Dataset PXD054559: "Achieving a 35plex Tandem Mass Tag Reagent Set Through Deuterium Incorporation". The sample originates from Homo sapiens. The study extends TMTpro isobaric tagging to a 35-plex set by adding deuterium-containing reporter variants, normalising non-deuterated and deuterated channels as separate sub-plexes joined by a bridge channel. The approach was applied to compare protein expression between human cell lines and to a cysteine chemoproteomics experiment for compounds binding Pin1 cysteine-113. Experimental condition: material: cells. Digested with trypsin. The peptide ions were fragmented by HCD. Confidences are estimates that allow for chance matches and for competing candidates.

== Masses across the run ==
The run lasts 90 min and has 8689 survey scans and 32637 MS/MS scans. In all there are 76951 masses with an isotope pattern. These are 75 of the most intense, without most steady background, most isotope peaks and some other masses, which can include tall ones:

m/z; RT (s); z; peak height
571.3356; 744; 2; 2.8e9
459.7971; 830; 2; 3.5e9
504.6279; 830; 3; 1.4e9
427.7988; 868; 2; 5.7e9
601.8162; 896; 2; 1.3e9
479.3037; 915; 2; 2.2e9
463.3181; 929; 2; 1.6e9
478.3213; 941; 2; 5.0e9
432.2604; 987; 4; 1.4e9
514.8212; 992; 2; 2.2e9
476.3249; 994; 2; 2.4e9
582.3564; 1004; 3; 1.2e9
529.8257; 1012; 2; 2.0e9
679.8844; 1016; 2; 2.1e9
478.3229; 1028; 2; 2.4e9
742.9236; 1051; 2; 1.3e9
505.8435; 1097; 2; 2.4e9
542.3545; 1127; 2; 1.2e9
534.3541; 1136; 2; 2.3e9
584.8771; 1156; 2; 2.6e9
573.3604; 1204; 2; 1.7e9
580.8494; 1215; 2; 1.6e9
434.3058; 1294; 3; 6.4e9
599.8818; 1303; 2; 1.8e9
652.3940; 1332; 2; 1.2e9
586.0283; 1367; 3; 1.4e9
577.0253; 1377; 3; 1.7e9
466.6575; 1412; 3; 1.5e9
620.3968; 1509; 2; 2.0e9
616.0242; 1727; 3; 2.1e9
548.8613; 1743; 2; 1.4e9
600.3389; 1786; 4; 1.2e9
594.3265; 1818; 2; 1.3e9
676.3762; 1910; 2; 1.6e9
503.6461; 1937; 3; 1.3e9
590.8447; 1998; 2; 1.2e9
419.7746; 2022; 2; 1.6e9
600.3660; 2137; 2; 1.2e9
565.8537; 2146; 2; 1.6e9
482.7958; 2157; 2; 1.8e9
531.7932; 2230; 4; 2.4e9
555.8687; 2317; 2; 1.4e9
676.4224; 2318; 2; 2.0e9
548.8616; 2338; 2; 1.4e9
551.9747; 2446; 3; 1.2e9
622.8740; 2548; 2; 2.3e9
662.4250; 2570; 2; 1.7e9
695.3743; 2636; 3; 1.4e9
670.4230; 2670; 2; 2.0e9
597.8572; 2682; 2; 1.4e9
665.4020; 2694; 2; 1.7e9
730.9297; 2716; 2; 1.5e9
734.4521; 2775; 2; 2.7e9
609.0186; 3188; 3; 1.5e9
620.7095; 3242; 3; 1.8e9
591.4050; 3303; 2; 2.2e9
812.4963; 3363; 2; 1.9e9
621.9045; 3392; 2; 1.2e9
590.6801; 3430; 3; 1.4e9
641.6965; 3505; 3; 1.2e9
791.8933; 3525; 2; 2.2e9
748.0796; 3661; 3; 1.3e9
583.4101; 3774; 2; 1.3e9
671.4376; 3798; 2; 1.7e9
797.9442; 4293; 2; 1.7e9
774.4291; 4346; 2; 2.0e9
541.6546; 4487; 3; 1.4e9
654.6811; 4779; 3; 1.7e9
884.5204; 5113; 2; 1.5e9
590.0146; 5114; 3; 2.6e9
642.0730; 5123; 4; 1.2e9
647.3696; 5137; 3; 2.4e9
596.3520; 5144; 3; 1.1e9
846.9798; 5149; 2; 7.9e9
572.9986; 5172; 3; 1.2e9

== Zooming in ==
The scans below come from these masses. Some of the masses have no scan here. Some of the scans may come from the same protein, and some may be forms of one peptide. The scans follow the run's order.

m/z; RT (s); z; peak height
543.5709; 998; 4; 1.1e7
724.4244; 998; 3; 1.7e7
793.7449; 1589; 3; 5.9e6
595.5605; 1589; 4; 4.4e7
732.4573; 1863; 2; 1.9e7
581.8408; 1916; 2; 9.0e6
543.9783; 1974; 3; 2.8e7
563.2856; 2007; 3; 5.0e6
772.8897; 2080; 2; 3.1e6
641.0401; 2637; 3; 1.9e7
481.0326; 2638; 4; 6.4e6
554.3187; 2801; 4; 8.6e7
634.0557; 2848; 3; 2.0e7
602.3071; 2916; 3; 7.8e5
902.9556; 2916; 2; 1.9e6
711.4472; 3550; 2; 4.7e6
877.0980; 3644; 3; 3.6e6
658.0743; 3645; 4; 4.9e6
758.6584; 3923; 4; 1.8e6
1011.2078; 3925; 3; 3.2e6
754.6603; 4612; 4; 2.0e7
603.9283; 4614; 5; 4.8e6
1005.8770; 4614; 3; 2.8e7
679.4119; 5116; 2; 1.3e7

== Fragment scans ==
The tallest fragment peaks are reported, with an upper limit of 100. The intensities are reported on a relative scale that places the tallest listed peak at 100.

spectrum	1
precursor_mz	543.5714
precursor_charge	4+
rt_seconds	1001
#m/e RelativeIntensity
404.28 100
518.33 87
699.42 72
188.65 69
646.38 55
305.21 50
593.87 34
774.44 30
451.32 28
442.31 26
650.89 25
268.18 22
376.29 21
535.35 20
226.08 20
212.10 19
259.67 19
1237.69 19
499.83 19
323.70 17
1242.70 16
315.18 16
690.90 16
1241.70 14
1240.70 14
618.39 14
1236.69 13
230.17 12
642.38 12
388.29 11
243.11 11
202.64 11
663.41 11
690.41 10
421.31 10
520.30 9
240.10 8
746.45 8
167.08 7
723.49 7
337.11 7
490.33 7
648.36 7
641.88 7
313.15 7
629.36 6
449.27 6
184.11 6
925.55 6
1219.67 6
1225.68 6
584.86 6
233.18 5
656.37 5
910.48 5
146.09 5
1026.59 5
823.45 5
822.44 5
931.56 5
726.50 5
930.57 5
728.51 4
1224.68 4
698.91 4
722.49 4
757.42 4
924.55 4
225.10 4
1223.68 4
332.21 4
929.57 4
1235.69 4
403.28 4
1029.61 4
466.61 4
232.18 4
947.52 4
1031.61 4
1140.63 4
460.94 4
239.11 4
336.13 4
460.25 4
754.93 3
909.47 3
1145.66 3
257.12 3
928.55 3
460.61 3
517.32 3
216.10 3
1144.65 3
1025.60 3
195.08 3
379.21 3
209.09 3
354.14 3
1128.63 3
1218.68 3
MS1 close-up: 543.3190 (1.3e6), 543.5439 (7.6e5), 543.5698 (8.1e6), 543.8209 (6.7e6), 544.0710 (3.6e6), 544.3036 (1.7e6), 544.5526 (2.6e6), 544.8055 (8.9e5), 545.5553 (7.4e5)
Peaks accounted for:
184.11 internal-PN-CO
212.10 internal-PN
216.10 internal-NT
243.11 internal-NQ
257.12 internal-QQ
305.21 tag ion
313.15 internal-PNT
376.29 a1
404.28 b1
442.31 y2^2
451.32 y1
466.61 y7^3
490.33 a2
499.83 y3^2
518.33 b2
584.86 y5-H2O^2
593.87 y5^2
618.39 a3
629.36 b3-NH3
641.88 y6-H2O^2
642.38 y6-NH3^2
646.38 b3
650.89 y6^2
690.41 y7-H2O^2
690.90 y7-NH3^2
699.42 y7^2
746.45 a4
754.93 y8-NH3^2
757.42 b4-NH3
774.44 b4
947.52 internal-PNTSDK[TMTpro]
Interpretation: [TMTpro]-VNQQPNTSDK[TMTpro]K[TMTpro] [99%]
Protein: Ubiquitin carboxyl-terminal hydrolase 14 (USP14, P54578)

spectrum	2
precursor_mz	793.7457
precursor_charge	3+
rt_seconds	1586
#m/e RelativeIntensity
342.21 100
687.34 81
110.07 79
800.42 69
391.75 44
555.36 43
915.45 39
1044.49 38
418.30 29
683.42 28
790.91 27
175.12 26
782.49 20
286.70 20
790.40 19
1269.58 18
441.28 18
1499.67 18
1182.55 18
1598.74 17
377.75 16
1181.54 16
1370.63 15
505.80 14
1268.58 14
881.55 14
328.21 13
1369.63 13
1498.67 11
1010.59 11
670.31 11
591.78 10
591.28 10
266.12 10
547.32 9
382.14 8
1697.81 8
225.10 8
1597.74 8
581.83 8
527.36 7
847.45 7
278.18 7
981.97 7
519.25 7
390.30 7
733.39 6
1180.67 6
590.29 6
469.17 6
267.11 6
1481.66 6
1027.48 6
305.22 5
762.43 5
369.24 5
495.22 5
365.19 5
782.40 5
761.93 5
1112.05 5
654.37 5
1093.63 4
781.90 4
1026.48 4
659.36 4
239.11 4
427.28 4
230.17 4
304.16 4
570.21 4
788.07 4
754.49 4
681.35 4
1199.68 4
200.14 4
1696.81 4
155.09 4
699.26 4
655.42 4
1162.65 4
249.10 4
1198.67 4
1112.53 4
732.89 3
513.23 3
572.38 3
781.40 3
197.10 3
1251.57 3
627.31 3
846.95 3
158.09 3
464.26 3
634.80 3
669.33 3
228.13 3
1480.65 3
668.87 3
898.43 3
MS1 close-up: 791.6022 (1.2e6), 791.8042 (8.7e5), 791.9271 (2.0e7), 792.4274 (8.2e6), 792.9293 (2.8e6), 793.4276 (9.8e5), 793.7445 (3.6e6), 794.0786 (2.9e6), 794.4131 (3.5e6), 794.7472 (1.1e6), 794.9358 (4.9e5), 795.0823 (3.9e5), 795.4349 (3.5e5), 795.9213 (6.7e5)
Peaks accounted for:
110.07 imm(H)
158.09 y1-NH3
175.12 y1
197.10 internal-SH-CO
200.14 internal-QV-CO
225.10 internal-SH
228.13 internal-QV
239.11 internal-HE-CO
249.10 internal-HE-H2O
266.12 internal-HQ
267.11 internal-HE
278.18 b2^2
304.16 y2
305.22 tag ion
342.21 b3^2
365.19 internal-HQV
382.14 internal-HED
390.30 a1
391.75 b4^2
418.30 b1
441.28 b5^2
464.26 internal-HQVV
469.17 internal-SHED
495.22 internal-HEDL
505.80 b6^2
513.23 internal-PASQE
519.25 y4
527.36 a2
547.32 b7-H2O^2
555.36 b2
590.29 y5
591.28 y10^2
591.78 y10^2 M+1
634.80 y11^2
655.42 a3
659.36 b9-H2O^2
669.33 y6-H2O
670.31 y6-NH3
683.42 b3
687.34 y6
732.89 b10^2
754.49 a4
781.40 b11-H2O^2
781.90 b11-NH3^2
782.40 b11-NH3^2 M+1
782.49 b4
788.07 prec-NH3^3
790.40 b11^2
790.91 b11^2 M+1
800.42 y7
846.95 b12^2
881.55 b5
898.43 y8-NH3
915.45 y8
1010.59 b6
1026.48 y9-H2O
1044.49 y9
1093.63 b7-H2O
1180.67 b8-H2O
1198.67 b8
1199.68 b8 M+1
1251.57 y11-NH3
1268.58 y11
1269.58 y11 M+1
1369.63 y12
1370.63 y12 M+1
1480.65 y13-H2O
1481.66 y13-NH3
1498.67 y13
1499.67 y13 M+1
1597.74 y14
1696.81 y15
Interpretation: [TMTpro]-LHQVVETSHEDLPASQER [99%]
Protein: Mitotic checkpoint serine/threonine-protein kinase BUB1 (BUB1, O43683)

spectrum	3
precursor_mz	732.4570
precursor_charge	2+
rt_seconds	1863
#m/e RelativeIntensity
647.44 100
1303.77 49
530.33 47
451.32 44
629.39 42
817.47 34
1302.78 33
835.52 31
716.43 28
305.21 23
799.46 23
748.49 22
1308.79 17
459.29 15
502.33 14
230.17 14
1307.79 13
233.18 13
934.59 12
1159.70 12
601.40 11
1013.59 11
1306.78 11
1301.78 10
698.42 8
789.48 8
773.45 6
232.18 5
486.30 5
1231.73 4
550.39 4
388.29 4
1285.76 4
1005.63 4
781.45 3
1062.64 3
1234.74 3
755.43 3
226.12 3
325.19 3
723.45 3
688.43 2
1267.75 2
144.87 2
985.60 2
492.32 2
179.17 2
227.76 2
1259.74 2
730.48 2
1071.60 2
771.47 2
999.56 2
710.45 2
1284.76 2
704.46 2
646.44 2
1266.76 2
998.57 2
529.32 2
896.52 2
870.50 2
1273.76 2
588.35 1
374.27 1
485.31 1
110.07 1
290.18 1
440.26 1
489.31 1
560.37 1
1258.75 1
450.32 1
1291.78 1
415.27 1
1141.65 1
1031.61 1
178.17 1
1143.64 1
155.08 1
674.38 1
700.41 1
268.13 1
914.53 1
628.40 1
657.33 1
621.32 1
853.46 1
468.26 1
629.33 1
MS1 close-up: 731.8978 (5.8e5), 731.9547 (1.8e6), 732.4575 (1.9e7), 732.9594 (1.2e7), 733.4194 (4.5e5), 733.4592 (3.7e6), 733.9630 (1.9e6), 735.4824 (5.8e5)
Peaks accounted for:
305.21 tag ion
374.27 a1
451.32 y1
459.29 b2
502.33 a3
530.33 b3
550.39 y2
601.40 a4
629.39 b4
647.44 y3
688.43 a5
698.42 b5-H2O
716.43 b5
723.45 prec-H2O^2
730.48 y4-H2O
748.49 y4
789.48 a6
799.46 b6-H2O
817.47 b6
835.52 y5
896.52 b7-H2O
914.53 b7
934.59 y6
985.60 a8
1005.63 y7
1013.59 b8
1062.64 y8
Interpretation: [TMTpro]-PGAVSTPVK[TMTpro] [99%]
Protein: Tight junction protein 1 (TJP1, Q07157)

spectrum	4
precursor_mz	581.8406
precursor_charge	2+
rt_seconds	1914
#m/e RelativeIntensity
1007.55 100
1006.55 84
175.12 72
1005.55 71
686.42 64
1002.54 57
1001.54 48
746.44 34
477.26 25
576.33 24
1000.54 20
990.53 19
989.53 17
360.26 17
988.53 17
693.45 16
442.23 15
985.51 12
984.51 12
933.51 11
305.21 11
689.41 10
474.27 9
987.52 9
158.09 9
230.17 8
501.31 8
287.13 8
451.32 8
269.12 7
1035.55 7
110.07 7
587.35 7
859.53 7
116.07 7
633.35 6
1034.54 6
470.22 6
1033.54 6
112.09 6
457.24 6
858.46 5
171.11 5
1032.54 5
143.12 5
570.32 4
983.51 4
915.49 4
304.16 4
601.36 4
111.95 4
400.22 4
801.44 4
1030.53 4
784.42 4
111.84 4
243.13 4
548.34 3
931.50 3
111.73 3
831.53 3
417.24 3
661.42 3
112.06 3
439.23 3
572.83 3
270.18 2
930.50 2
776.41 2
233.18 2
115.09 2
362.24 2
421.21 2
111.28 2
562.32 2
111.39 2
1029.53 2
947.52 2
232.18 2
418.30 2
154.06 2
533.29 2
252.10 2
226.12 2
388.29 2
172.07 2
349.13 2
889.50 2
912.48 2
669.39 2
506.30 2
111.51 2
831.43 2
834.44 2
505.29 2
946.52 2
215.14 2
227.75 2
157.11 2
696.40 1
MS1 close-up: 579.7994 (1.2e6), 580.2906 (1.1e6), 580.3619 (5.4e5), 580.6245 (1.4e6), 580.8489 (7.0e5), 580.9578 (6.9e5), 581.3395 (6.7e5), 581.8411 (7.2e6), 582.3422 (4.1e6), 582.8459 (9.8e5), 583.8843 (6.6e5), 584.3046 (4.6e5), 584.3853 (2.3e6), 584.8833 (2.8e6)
Peaks accounted for:
112.09 imm(R-NH3)
157.11 y1-H2O
158.09 y1-NH3
175.12 y1
270.18 internal-VIG
287.13 y2-NH3
304.16 y2
305.21 tag ion
362.24 b1
400.22 y3-NH3
417.24 y3
457.24 y4-NH3
474.27 y4
477.26 b2
548.34 a3
570.32 y5-NH3
572.83 prec-H2O^2
576.33 b3
587.35 y5
661.42 a4
669.39 y6-NH3
686.42 y6
689.41 b4
746.44 b5
784.42 y7-NH3
801.44 y7
Interpretation: [TMTpro]-GDVIGLER [99%]
Protein: Intraflagellar transport protein 172 homolog (IFT172, Q9UG01)

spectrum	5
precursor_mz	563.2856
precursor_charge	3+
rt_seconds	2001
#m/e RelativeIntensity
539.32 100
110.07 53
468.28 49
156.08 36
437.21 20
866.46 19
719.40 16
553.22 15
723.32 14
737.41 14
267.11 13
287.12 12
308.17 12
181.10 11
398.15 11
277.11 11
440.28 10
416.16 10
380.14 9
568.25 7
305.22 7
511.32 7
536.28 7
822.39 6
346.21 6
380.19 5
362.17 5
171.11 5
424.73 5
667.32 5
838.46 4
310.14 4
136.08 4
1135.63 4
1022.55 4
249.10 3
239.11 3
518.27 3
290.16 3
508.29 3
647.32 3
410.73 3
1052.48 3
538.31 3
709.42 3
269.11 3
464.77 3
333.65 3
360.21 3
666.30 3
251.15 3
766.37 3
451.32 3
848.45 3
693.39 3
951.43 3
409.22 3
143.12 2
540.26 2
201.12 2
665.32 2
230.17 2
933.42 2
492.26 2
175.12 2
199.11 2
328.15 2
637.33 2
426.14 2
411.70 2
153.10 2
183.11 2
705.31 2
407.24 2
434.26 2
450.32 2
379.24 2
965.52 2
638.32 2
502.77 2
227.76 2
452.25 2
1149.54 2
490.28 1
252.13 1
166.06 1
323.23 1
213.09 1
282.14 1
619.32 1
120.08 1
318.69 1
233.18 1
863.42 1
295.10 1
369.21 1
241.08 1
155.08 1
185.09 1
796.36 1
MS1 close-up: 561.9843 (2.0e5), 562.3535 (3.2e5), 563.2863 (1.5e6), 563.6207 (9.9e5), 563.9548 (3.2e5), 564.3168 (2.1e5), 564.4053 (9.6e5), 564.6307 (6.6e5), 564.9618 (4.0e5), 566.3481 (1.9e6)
Peaks accounted for:
110.07 imm(H)
136.08 imm(Y)
143.12 internal-GL-CO
156.08 y1
171.11 internal-GL
181.10 internal-PT-H2O
199.11 internal-PT
239.11 internal-HE-CO
249.10 internal-HE-H2O
251.15 internal-LH
267.11 internal-HE
269.11 y2-H2O
277.11 y4^2
287.12 y2
305.22 tag ion
308.17 internal-GLH
310.14 internal-PTE-H2O
328.15 internal-PTE
333.65 y5^2
362.17 y6^2
380.19 internal-LHE
398.15 y3-H2O
407.24 internal-VGLH
411.70 y7^2
416.16 y3
437.21 internal-GLHE
440.28 a1
468.28 b1
511.32 a2
539.32 b2
553.22 y4
666.30 y5
705.31 y6-H2O
709.42 a4
719.40 b4-H2O
723.32 y6
737.41 b4
822.39 y7
838.46 a5
848.45 b5-H2O
866.46 b5
933.42 y8-H2O
951.43 y8
965.52 b6
1022.55 b7
1052.48 y9
1135.63 b8
1149.54 y10
Interpretation: [TMTpro]-YAPTEVGLHEMH [99%]
Protein: Filamin-B (FLNB, O75369)

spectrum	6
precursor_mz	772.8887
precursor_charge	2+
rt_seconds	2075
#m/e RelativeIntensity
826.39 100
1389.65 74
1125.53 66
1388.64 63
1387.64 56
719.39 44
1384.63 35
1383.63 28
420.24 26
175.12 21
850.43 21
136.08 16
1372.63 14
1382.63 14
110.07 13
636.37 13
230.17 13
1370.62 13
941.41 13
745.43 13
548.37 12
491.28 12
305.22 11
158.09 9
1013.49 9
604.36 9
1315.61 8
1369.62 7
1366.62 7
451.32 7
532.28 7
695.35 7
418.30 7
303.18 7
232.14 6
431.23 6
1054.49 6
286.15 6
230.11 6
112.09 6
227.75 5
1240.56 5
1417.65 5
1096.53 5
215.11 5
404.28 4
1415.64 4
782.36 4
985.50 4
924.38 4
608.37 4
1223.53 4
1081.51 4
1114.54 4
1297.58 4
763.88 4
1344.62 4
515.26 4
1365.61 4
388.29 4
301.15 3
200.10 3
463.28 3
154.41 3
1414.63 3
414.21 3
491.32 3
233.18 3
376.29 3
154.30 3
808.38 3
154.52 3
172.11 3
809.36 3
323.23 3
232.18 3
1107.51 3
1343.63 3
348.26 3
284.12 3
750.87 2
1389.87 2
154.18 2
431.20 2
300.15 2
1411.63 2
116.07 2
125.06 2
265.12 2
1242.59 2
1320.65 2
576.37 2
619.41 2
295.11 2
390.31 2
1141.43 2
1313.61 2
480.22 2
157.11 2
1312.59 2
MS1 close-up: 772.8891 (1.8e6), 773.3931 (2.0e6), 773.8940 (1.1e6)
Peaks accounted for:
112.09 imm(R-NH3)
136.08 imm(Y)
157.11 y1-H2O
158.09 y1-NH3
172.11 internal-QA-CO
175.12 y1
200.10 internal-QA
215.11 y2-NH3
230.11 internal-TQ
232.14 y2
265.12 internal-YT
286.15 y3-NH3
295.11 internal-MY
300.15 internal-AID
301.15 internal-TQA
303.18 y3
305.22 tag ion
414.21 y4-NH3
420.24 b1
431.20 internal-AIDM
431.23 y4
463.28 a2
491.28 b2
515.26 y5-NH3
532.28 y5
576.37 a3
604.36 b3
695.35 y6
719.39 b4
763.88 prec-H2O^2
808.38 y7-H2O
809.36 y7-NH3
826.39 y7
850.43 b5
924.38 y8-NH3
941.41 y8
985.50 a6
1013.49 b6
1054.49 y9
1096.53 b7-H2O
1107.51 y10-H2O
1114.54 b7
1125.53 y10
1242.59 b8
Interpretation: [TMTpro]-DAIDMYTQAGR [99%]
Protein: Intraflagellar transport protein 172 homolog (IFT172, Q9UG01)

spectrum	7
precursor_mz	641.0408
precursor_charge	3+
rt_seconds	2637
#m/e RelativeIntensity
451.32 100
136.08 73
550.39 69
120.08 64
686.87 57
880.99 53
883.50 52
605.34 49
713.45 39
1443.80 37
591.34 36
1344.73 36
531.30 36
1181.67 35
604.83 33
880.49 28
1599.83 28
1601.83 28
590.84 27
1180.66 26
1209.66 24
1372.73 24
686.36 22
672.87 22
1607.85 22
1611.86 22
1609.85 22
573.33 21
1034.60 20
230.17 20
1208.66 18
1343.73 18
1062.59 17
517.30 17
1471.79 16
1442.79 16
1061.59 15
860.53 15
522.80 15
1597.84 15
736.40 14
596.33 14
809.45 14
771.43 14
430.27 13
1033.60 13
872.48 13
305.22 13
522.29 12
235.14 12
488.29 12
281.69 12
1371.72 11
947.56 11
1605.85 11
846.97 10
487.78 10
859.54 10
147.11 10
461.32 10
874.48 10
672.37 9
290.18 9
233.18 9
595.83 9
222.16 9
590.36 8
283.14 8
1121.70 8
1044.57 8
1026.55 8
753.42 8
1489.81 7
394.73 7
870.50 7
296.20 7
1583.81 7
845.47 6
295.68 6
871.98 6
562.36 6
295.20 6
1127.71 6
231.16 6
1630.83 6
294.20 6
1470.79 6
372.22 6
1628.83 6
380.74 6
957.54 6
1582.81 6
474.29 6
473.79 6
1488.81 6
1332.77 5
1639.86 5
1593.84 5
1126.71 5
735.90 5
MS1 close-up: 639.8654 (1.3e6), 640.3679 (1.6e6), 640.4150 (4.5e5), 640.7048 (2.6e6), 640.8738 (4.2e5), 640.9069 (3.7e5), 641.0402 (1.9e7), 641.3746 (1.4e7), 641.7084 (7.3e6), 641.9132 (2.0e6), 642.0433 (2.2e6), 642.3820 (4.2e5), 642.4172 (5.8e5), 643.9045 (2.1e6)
Peaks accounted for:
120.08 imm(F)
136.08 imm(Y)
231.16 b1^2
295.68 b2^2
305.22 tag ion
394.73 b4^2
451.32 y1
461.32 b1
487.78 b6^2
488.29 b6^2 M+1
522.29 b7-H2O^2
522.80 b7-H2O^2 M+1
531.30 b7^2
550.39 y2
562.36 a2
573.33 b2-NH3
590.36 b2
595.83 b8-H2O^2
604.83 b8^2
686.36 b9^2
713.45 y3
735.90 b10^2
771.43 b4-NH3
860.53 y4
870.50 b5-NH3
947.56 y5
957.54 b6-NH3
1033.60 a7
1034.60 y6
1044.57 b7-NH3
1061.59 b7
1062.59 b7 M+1
1180.66 a8
1181.67 a8 M+1
1208.66 b8
1209.66 b8 M+1
1343.73 a9
1371.72 b9
1442.79 y10-H2O
1470.79 b10
Interpretation: [TMTpro]-REPTVSSFYVK[TMTpro] [99%]
Protein: Nucleolar complex protein 4 homolog (NOC4L, Q9BVI4)

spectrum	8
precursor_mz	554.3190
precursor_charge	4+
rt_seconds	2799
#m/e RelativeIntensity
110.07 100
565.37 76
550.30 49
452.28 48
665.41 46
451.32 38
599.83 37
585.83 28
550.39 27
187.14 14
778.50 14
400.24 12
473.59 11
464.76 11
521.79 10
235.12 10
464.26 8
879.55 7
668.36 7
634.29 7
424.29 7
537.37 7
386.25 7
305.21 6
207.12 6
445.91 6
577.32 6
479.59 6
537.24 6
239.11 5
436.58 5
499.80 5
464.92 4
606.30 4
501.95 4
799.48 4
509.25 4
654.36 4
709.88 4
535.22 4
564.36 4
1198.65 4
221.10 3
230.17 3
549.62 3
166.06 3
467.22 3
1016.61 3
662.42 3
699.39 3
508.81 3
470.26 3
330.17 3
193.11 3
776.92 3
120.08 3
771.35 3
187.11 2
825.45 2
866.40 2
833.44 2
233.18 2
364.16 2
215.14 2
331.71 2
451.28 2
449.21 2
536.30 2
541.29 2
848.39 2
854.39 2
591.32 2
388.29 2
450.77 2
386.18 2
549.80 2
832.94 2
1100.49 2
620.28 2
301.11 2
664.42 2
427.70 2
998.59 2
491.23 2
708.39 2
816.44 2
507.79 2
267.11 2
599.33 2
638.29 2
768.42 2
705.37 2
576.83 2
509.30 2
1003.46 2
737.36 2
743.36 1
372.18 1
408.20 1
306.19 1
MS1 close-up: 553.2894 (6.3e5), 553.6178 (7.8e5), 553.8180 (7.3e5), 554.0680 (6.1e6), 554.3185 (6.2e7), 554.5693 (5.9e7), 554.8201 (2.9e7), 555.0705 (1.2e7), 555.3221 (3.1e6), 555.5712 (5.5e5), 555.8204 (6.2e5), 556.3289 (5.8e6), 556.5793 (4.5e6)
Peaks accounted for:
110.07 imm(H)
120.08 imm(F)
187.14 internal-TI-CO
207.12 internal-PH-CO
215.14 internal-TI
221.10 internal-HT-H2O
235.12 internal-PH
239.11 internal-HT
267.11 internal-HE
301.11 internal-ENG
305.21 tag ion
330.17 internal-TID
364.16 internal-PHE
400.24 b4^2
408.20 internal-NGVH
424.29 a1
445.91 b9^3
451.32 y1
452.28 b1
464.76 b5^2
467.22 internal-HTID
479.59 b10^3
499.80 y6-H2O^2
508.81 y6^2
521.79 b6^2
535.22 internal-PHENG
537.37 a2
541.29 b7-H2O^2
550.30 b7^2
550.39 y2
565.37 b2
599.83 b8^2
634.29 internal-PHENGV
662.42 b3
665.41 y3
668.36 b9^2
699.39 y10-H2O^2
708.39 y10^2
709.88 b10-H2O^2
776.92 y11^2
778.50 y4
799.48 b4
816.44 y12-H2O^2
825.45 y12^2
832.94 b12^2
833.44 b12^2 M+1
879.55 y5
998.59 y6-H2O
1016.61 y6
1198.65 b8
Interpretation: [TMTpro]-FIPHENGVHTIDVK[TMTpro] [99%]
Protein: Filamin-B (FLNB, O75369)

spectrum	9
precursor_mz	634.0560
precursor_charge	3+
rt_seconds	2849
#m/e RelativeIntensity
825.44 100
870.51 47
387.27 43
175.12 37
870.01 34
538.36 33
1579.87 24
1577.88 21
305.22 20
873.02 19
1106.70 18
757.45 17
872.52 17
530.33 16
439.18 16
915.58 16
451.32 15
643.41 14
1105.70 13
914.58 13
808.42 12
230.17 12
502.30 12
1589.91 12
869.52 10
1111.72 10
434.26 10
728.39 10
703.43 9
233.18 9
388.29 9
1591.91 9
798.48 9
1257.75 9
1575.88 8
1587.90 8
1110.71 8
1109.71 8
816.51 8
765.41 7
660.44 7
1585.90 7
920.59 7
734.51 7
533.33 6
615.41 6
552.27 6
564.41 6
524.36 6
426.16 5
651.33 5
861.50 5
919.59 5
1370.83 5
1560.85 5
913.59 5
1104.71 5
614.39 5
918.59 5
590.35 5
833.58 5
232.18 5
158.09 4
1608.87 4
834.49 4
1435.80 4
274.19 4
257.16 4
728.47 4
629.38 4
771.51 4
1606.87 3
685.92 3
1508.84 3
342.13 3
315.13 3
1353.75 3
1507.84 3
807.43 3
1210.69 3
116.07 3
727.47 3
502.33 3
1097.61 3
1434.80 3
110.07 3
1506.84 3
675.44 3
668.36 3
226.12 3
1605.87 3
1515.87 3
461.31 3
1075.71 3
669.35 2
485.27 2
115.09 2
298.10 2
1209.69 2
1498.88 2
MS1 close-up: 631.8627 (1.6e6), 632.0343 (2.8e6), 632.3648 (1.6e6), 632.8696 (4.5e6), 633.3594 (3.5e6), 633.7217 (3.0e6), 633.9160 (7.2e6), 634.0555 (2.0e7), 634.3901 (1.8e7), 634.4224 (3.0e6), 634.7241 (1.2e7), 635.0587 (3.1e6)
Peaks accounted for:
158.09 y1-NH3
175.12 y1
257.16 y2-NH3
274.19 y2
305.22 tag ion
342.13 internal-PED
387.27 y3
439.18 internal-PPED
485.27 y4-NH3
502.30 y4
502.33 a2
530.33 b2
538.36 b4^2
552.27 internal-PPEDI
615.41 a3
629.38 y8^2
643.41 b3
651.33 internal-PPEDIV
685.92 y9^2
728.39 y6
757.45 b8^2
771.51 internal-QLK[TMTpro]P
807.43 y7-H2O
808.42 y7-NH3
825.44 y7
1075.71 b4
1257.75 y8
1370.83 y9
1498.88 y10
Interpretation: [TMTpro]-PQLK[TMTpro]PPEDIVR [99%]
Protein: Tight junction protein 1 (TJP1, Q07157)

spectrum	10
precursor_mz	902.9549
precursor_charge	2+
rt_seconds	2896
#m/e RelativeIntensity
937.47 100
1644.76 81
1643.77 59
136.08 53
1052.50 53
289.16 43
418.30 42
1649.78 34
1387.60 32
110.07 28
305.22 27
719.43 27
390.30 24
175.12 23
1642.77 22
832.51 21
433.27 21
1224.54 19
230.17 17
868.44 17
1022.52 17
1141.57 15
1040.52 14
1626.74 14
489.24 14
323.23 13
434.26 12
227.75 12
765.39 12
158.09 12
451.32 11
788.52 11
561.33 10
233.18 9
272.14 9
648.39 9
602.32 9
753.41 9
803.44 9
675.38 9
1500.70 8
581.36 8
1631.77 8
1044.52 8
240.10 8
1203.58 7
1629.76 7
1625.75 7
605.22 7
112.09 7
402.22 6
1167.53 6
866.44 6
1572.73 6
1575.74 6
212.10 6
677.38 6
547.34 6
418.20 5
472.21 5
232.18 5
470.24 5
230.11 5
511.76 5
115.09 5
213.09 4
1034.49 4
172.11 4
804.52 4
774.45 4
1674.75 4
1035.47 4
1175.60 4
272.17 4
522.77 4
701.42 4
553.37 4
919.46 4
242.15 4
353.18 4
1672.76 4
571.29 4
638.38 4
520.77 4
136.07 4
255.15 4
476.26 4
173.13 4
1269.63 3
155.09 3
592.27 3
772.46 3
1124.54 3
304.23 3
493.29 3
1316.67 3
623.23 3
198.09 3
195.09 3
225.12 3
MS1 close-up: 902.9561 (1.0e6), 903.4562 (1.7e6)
Peaks accounted for:
112.09 imm(R-NH3)
136.08 imm(Y)
158.09 y1-NH3
175.12 y1
272.14 y3-NH3
289.16 y3
305.22 tag ion
390.30 a1
418.20 y4
418.30 b1
472.21 y5-NH3
489.24 y5
553.37 a2
581.36 b2
602.32 y6
638.38 b3
753.41 b4
765.39 y7
866.44 y8
868.44 b5
919.46 y9-H2O
937.47 y9
1022.52 b7-H2O
1034.49 y10-H2O
1035.47 y10-NH3
1040.52 b7
1052.50 y10
1167.53 y11
1175.60 a8
1203.58 b8
1224.54 y12
1316.67 b9
1387.60 y13
Interpretation: [TMTpro]-LYGDDATYLAEGGR [99%]
Protein: Rho guanine nucleotide exchange factor TIAM1 (TIAM1, Q13009)

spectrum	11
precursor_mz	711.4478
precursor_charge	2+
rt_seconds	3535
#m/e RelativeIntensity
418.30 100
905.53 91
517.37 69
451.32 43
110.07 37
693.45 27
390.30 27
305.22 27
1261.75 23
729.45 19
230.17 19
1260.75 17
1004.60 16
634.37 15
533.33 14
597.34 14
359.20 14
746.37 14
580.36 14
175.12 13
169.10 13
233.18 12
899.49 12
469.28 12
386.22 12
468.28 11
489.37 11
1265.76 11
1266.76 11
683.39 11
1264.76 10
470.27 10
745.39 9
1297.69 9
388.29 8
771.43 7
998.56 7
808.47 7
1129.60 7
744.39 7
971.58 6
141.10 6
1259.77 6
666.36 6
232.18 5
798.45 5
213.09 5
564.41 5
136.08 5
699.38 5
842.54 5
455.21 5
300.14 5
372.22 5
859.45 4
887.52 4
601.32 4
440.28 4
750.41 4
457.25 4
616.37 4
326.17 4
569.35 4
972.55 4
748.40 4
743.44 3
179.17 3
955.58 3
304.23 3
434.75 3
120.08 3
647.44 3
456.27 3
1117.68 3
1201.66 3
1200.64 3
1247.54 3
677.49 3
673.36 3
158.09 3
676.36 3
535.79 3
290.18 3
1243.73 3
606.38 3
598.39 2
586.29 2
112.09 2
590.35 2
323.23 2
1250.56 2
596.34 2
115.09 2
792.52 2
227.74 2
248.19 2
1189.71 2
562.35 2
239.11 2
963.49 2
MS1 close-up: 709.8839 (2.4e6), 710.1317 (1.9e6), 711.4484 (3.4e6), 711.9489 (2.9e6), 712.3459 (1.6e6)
Peaks accounted for:
213.09 internal-PD
305.22 tag ion
326.17 internal-PDL
390.30 a1
418.30 b1
451.32 y1
455.21 internal-PDLE
489.37 a2
517.37 b2
562.35 y2-H2O
580.36 y2
693.45 y3
729.45 b4
808.47 y4
842.54 b5
887.52 y5-H2O
905.53 y5
971.58 b6
1004.60 y6
Interpretation: [TMTpro]-LVPDLEK[TMTpro] [85%]; alternatively [TMTpro]-IVPDIEK[TMTpro] [10%]
These differ only by I and L, which have the same mass.
Protein: Rho guanine nucleotide exchange factor TIAM1 (TIAM1, Q13009) (or a close relative)

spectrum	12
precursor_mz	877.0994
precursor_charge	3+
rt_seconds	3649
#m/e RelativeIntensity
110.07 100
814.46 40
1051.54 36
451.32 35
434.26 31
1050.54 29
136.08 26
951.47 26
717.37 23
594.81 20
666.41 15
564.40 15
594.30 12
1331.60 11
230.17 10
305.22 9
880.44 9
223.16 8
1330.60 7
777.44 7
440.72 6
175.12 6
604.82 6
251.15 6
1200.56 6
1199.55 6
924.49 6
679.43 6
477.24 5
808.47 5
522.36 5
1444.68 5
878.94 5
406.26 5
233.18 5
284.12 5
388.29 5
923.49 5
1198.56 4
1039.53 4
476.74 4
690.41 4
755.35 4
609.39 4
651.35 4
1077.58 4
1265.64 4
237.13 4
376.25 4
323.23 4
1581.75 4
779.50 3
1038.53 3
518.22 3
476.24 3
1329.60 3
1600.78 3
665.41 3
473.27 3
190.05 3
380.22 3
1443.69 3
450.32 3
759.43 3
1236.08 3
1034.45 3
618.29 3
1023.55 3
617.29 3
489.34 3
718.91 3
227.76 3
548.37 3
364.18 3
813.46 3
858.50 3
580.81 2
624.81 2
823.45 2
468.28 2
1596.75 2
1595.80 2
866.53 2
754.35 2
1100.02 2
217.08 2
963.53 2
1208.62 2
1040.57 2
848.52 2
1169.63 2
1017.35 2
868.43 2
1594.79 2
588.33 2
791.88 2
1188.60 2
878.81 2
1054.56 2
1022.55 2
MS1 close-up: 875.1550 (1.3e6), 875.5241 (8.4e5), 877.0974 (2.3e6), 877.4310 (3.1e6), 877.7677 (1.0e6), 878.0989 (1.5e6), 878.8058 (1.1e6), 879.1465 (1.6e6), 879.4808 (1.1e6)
Peaks accounted for:
110.07 imm(H)
136.08 imm(Y)
223.16 internal-HI-CO
237.13 internal-VH
251.15 internal-HI
284.12 internal-PGE
305.22 tag ion
406.26 a1
434.26 b1
451.32 y1
518.22 internal-PGEYA
564.40 y2
588.33 b3
594.30 b8^2
617.29 internal-PGEYAV
679.43 y3
717.37 b4
808.47 y4
880.44 b5
923.49 y5
951.47 b6
1022.55 a7
1038.53 y6
1039.53 y6 M+1
1050.54 b7
1051.54 b7 M+1
1198.56 y7
1199.55 y7 M+1
1200.56 y7 M+2
1329.60 y8
Interpretation: [TMTpro]-EPGEYAVHIMC[Carbamidomethyl]DDEDIK[TMTpro] [99%]
Protein: Filamin-B (FLNB, O75369)

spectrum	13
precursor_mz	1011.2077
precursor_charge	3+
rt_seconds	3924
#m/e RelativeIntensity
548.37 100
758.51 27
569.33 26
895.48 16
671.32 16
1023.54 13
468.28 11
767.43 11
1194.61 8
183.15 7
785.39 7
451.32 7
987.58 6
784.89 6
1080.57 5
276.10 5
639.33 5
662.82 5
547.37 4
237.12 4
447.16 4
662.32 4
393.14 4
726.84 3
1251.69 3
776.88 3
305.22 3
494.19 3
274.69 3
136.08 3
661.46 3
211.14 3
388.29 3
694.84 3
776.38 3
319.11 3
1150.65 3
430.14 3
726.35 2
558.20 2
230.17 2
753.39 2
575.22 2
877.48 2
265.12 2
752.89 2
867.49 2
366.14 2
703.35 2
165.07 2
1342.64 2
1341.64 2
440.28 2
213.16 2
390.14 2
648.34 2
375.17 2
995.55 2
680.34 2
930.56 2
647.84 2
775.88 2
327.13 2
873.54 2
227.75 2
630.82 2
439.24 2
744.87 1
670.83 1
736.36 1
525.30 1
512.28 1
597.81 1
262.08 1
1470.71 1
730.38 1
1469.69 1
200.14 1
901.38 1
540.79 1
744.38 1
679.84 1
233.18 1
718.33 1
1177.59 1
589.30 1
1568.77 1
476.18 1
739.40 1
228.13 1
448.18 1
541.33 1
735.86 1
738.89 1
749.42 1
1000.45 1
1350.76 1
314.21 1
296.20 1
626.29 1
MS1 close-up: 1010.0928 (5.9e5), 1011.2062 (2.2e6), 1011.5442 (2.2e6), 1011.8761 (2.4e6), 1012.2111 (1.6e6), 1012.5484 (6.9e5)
Peaks accounted for:
136.08 imm(Y)
183.15 internal-PI-CO
200.14 internal-QV-CO
211.14 internal-PI
213.16 internal-VL
228.13 internal-QV
237.12 internal-TY-CO
262.08 internal-NM[Oxidation]
265.12 internal-TY
274.69 y2^2
276.10 internal-M[Oxidation]Q
296.20 internal-LVT-H2O
305.22 tag ion
314.21 internal-LVT
319.11 internal-GNM[Oxidation]
327.13 internal-GGDP
375.17 internal-M[Oxidation]QV
390.14 internal-NM[Oxidation]Q
393.14 internal-YGGD
440.28 a1
447.16 internal-QGNM[Oxidation]
451.32 y1
468.28 b1
541.33 a2
548.37 y2
569.33 b2
626.29 internal-PTQQGN
661.46 y3
749.42 b4-H2O
758.51 y4
767.43 b4
867.49 a5
873.54 y5
877.48 b5-H2O
895.48 b5
930.56 y6
987.58 y7
995.55 a6
1023.54 b6
1080.57 b7
1150.65 y8
1177.59 b8-NH3
1194.61 b8
1251.69 y9
1341.64 b9
1342.64 b9 M+1
1350.76 y10
1469.69 b10
1470.71 b10 M+1
1568.77 b11
Interpretation: [TMTpro]-YTPTQQGNM[Oxidation]QVLVTYGGDPIPK[TMTpro] [99%]
Protein: Filamin-B (FLNB, O75369)

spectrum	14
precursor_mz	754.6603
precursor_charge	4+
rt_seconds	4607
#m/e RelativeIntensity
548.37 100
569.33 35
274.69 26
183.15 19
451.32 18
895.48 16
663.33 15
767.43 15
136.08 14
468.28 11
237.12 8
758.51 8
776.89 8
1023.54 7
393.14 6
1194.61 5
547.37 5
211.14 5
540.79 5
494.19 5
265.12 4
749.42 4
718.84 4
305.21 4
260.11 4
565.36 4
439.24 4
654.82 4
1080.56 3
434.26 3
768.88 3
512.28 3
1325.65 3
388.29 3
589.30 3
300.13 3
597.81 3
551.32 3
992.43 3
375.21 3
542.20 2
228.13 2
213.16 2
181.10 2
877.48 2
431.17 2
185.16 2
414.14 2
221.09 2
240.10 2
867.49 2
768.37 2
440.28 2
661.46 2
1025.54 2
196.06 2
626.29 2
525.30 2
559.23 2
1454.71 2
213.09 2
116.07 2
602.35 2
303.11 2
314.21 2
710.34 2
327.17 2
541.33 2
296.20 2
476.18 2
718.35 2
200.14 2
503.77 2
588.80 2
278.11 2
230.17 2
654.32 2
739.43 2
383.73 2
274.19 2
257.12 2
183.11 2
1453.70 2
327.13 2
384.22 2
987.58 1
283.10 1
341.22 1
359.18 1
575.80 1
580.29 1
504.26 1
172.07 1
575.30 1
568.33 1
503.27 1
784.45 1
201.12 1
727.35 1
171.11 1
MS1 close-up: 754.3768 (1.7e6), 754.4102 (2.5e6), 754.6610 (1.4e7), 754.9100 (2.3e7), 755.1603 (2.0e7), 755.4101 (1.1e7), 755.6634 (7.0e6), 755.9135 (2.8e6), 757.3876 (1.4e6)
Compared with scan 13, this peptide measures about 15.99 Da lighter. Shared peaks include that scan's b7, b8, y1, y2, y2^2, y3, y4 and y7. Moved by the same mass: that scan's b9 to 1325.65, b10 to 1453.70.
Peaks accounted for:
136.08 imm(Y)
172.07 internal-GN
183.11 internal-VT-H2O
183.15 internal-PI-CO
185.16 internal-VL-CO
200.14 internal-QV-CO
201.12 internal-VT
211.14 internal-PI
213.09 internal-DP
213.16 internal-VL
221.09 internal-YG
228.13 internal-QV
237.12 internal-TY-CO
257.12 internal-QQ
260.11 internal-MQ
265.12 internal-TY
274.69 y2^2
278.11 internal-YGG
296.20 internal-LVT-H2O
300.13 internal-QGN
303.11 internal-GNM
305.21 tag ion
314.21 internal-LVT
327.13 internal-GGDP
327.17 internal-PTQ
341.22 internal-QVL
359.18 internal-MQV
393.14 internal-YGGD
431.17 internal-QGNM
440.28 a1
451.32 y1
468.28 b1
541.33 a2
548.37 y2
551.32 b2-H2O
569.33 b2
626.29 internal-PTQQGN
661.46 y3
739.43 a4
749.42 b4-H2O
758.51 y4
767.43 b4
867.49 a5
877.48 b5-H2O
895.48 b5
987.58 y7
1023.54 b6
1080.56 b7
1194.61 b8
1325.65 b9
1453.70 b10
1454.71 b10 M+1
Interpretation: [TMTpro]-YTPTQQGNMQVLVTYGGDPIPK[TMTpro] [99%]
Protein: Filamin-B (FLNB, O75369)

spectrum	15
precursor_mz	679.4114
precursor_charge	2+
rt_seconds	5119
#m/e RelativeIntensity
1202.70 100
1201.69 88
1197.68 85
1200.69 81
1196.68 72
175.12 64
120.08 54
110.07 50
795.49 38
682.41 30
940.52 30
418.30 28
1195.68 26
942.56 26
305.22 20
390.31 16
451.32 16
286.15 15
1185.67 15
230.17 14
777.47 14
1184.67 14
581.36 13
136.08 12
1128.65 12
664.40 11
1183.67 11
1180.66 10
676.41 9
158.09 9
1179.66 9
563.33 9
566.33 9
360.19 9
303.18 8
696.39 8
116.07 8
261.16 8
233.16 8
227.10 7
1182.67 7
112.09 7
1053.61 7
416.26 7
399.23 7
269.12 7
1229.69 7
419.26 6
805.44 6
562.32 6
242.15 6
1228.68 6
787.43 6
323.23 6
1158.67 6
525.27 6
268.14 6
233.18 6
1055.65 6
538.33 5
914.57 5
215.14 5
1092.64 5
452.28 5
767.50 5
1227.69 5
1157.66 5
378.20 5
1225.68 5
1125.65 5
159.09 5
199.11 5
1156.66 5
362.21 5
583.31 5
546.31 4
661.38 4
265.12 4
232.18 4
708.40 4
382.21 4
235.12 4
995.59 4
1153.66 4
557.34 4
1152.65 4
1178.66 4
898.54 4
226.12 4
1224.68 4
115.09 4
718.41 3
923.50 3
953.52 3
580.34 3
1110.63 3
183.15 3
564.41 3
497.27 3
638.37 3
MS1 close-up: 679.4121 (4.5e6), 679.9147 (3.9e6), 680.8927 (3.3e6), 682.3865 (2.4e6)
Peaks accounted for:
112.09 imm(R-NH3)
120.08 imm(F)
136.08 imm(Y)
158.09 y1-NH3
175.12 y1
286.15 y2-NH3
303.18 y2
305.22 tag ion
360.19 internal-YTL-H2O
362.21 internal-TLF
378.20 internal-YTL
390.31 a1
399.23 y3-NH3
416.26 y3
418.30 b1
525.27 internal-YTLF
546.31 y4-NH3
563.33 y4
581.36 b2
664.40 b3-H2O
676.41 y5
682.41 b3
767.50 a4
795.49 b4
914.57 a5
923.50 y7-NH3
940.52 y7
942.56 b5
1055.65 b6
Interpretation: [TMTpro]-IYTLFLQR [99%]
Protein: Triacylglycerol hydrolase DDHD2 (DDHD2, O94830)

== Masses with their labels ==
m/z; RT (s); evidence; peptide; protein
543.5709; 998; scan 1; [TMTpro]-VNQQPNTSDK[TMTpro]K[TMTpro]; USP14
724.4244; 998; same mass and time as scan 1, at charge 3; [TMTpro]-VNQQPNTSDK[TMTpro]K[TMTpro]; USP14
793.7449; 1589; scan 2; [TMTpro]-LHQVVETSHEDLPASQER; BUB1
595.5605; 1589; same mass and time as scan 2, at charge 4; [TMTpro]-LHQVVETSHEDLPASQER; BUB1
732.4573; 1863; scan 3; [TMTpro]-PGAVSTPVK[TMTpro]; TJP1
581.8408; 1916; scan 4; [TMTpro]-GDVIGLER; IFT172
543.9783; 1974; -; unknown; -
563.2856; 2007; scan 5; [TMTpro]-YAPTEVGLHEMH; FLNB
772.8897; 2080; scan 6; [TMTpro]-DAIDMYTQAGR; IFT172
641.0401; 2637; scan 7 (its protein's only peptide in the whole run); [TMTpro]-REPTVSSFYVK[TMTpro]; NOC4L (rests on one peptide)
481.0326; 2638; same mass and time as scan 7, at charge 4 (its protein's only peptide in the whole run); [TMTpro]-REPTVSSFYVK[TMTpro]; NOC4L (rests on one peptide)
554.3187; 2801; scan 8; [TMTpro]-FIPHENGVHTIDVK[TMTpro]; FLNB
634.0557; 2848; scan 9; [TMTpro]-PQLK[TMTpro]PPEDIVR; TJP1
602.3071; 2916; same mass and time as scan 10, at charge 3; [TMTpro]-LYGDDATYLAEGGR; TIAM1
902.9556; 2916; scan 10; [TMTpro]-LYGDDATYLAEGGR; TIAM1
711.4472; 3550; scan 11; [TMTpro]-LVPDLEK[TMTpro]; TIAM1 (or a close relative)
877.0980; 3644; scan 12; [TMTpro]-EPGEYAVHIMC[Carbamidomethyl]DDEDIK[TMTpro]; FLNB
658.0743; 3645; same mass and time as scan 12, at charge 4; [TMTpro]-EPGEYAVHIMC[Carbamidomethyl]DDEDIK[TMTpro]; FLNB
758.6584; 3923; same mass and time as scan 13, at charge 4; [TMTpro]-YTPTQQGNM[Oxidation]QVLVTYGGDPIPK[TMTpro]; FLNB
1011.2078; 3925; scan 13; [TMTpro]-YTPTQQGNM[Oxidation]QVLVTYGGDPIPK[TMTpro]; FLNB
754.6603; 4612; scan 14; [TMTpro]-YTPTQQGNMQVLVTYGGDPIPK[TMTpro]; FLNB
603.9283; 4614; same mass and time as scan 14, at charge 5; [TMTpro]-YTPTQQGNMQVLVTYGGDPIPK[TMTpro]; FLNB
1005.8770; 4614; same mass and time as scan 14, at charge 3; [TMTpro]-YTPTQQGNMQVLVTYGGDPIPK[TMTpro]; FLNB
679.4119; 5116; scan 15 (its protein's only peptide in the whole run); [TMTpro]-IYTLFLQR; DDHD2 (rests on one peptide)

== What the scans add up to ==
- Scans 3 and 9: 2 peptides of Tight junction protein 1 (TJP1, Q07157). These scans cover residues 349-357 and 1332-1342 of its 1748 residues.
- Scans 4 and 6: 2 peptides of Intraflagellar transport protein 172 homolog (IFT172, Q9UG01). These scans cover residues 565-572 and 943-953 of its 1749 residues.
- Scans 5, 8, 12, 13 and 14: 4 peptides of Filamin-B (FLNB, O75369). These scans cover residues 612-628, 910-931, 1788-1799 and 2347-2360 of its 2602 residues.
- Scans 10 and 11: 2 peptides of Rho guanine nucleotide exchange factor TIAM1 (TIAM1, Q13009). These scans cover residues 134-147 and 1108-1114 of its 1591 residues. 1 of the peptides could also come from a close relative.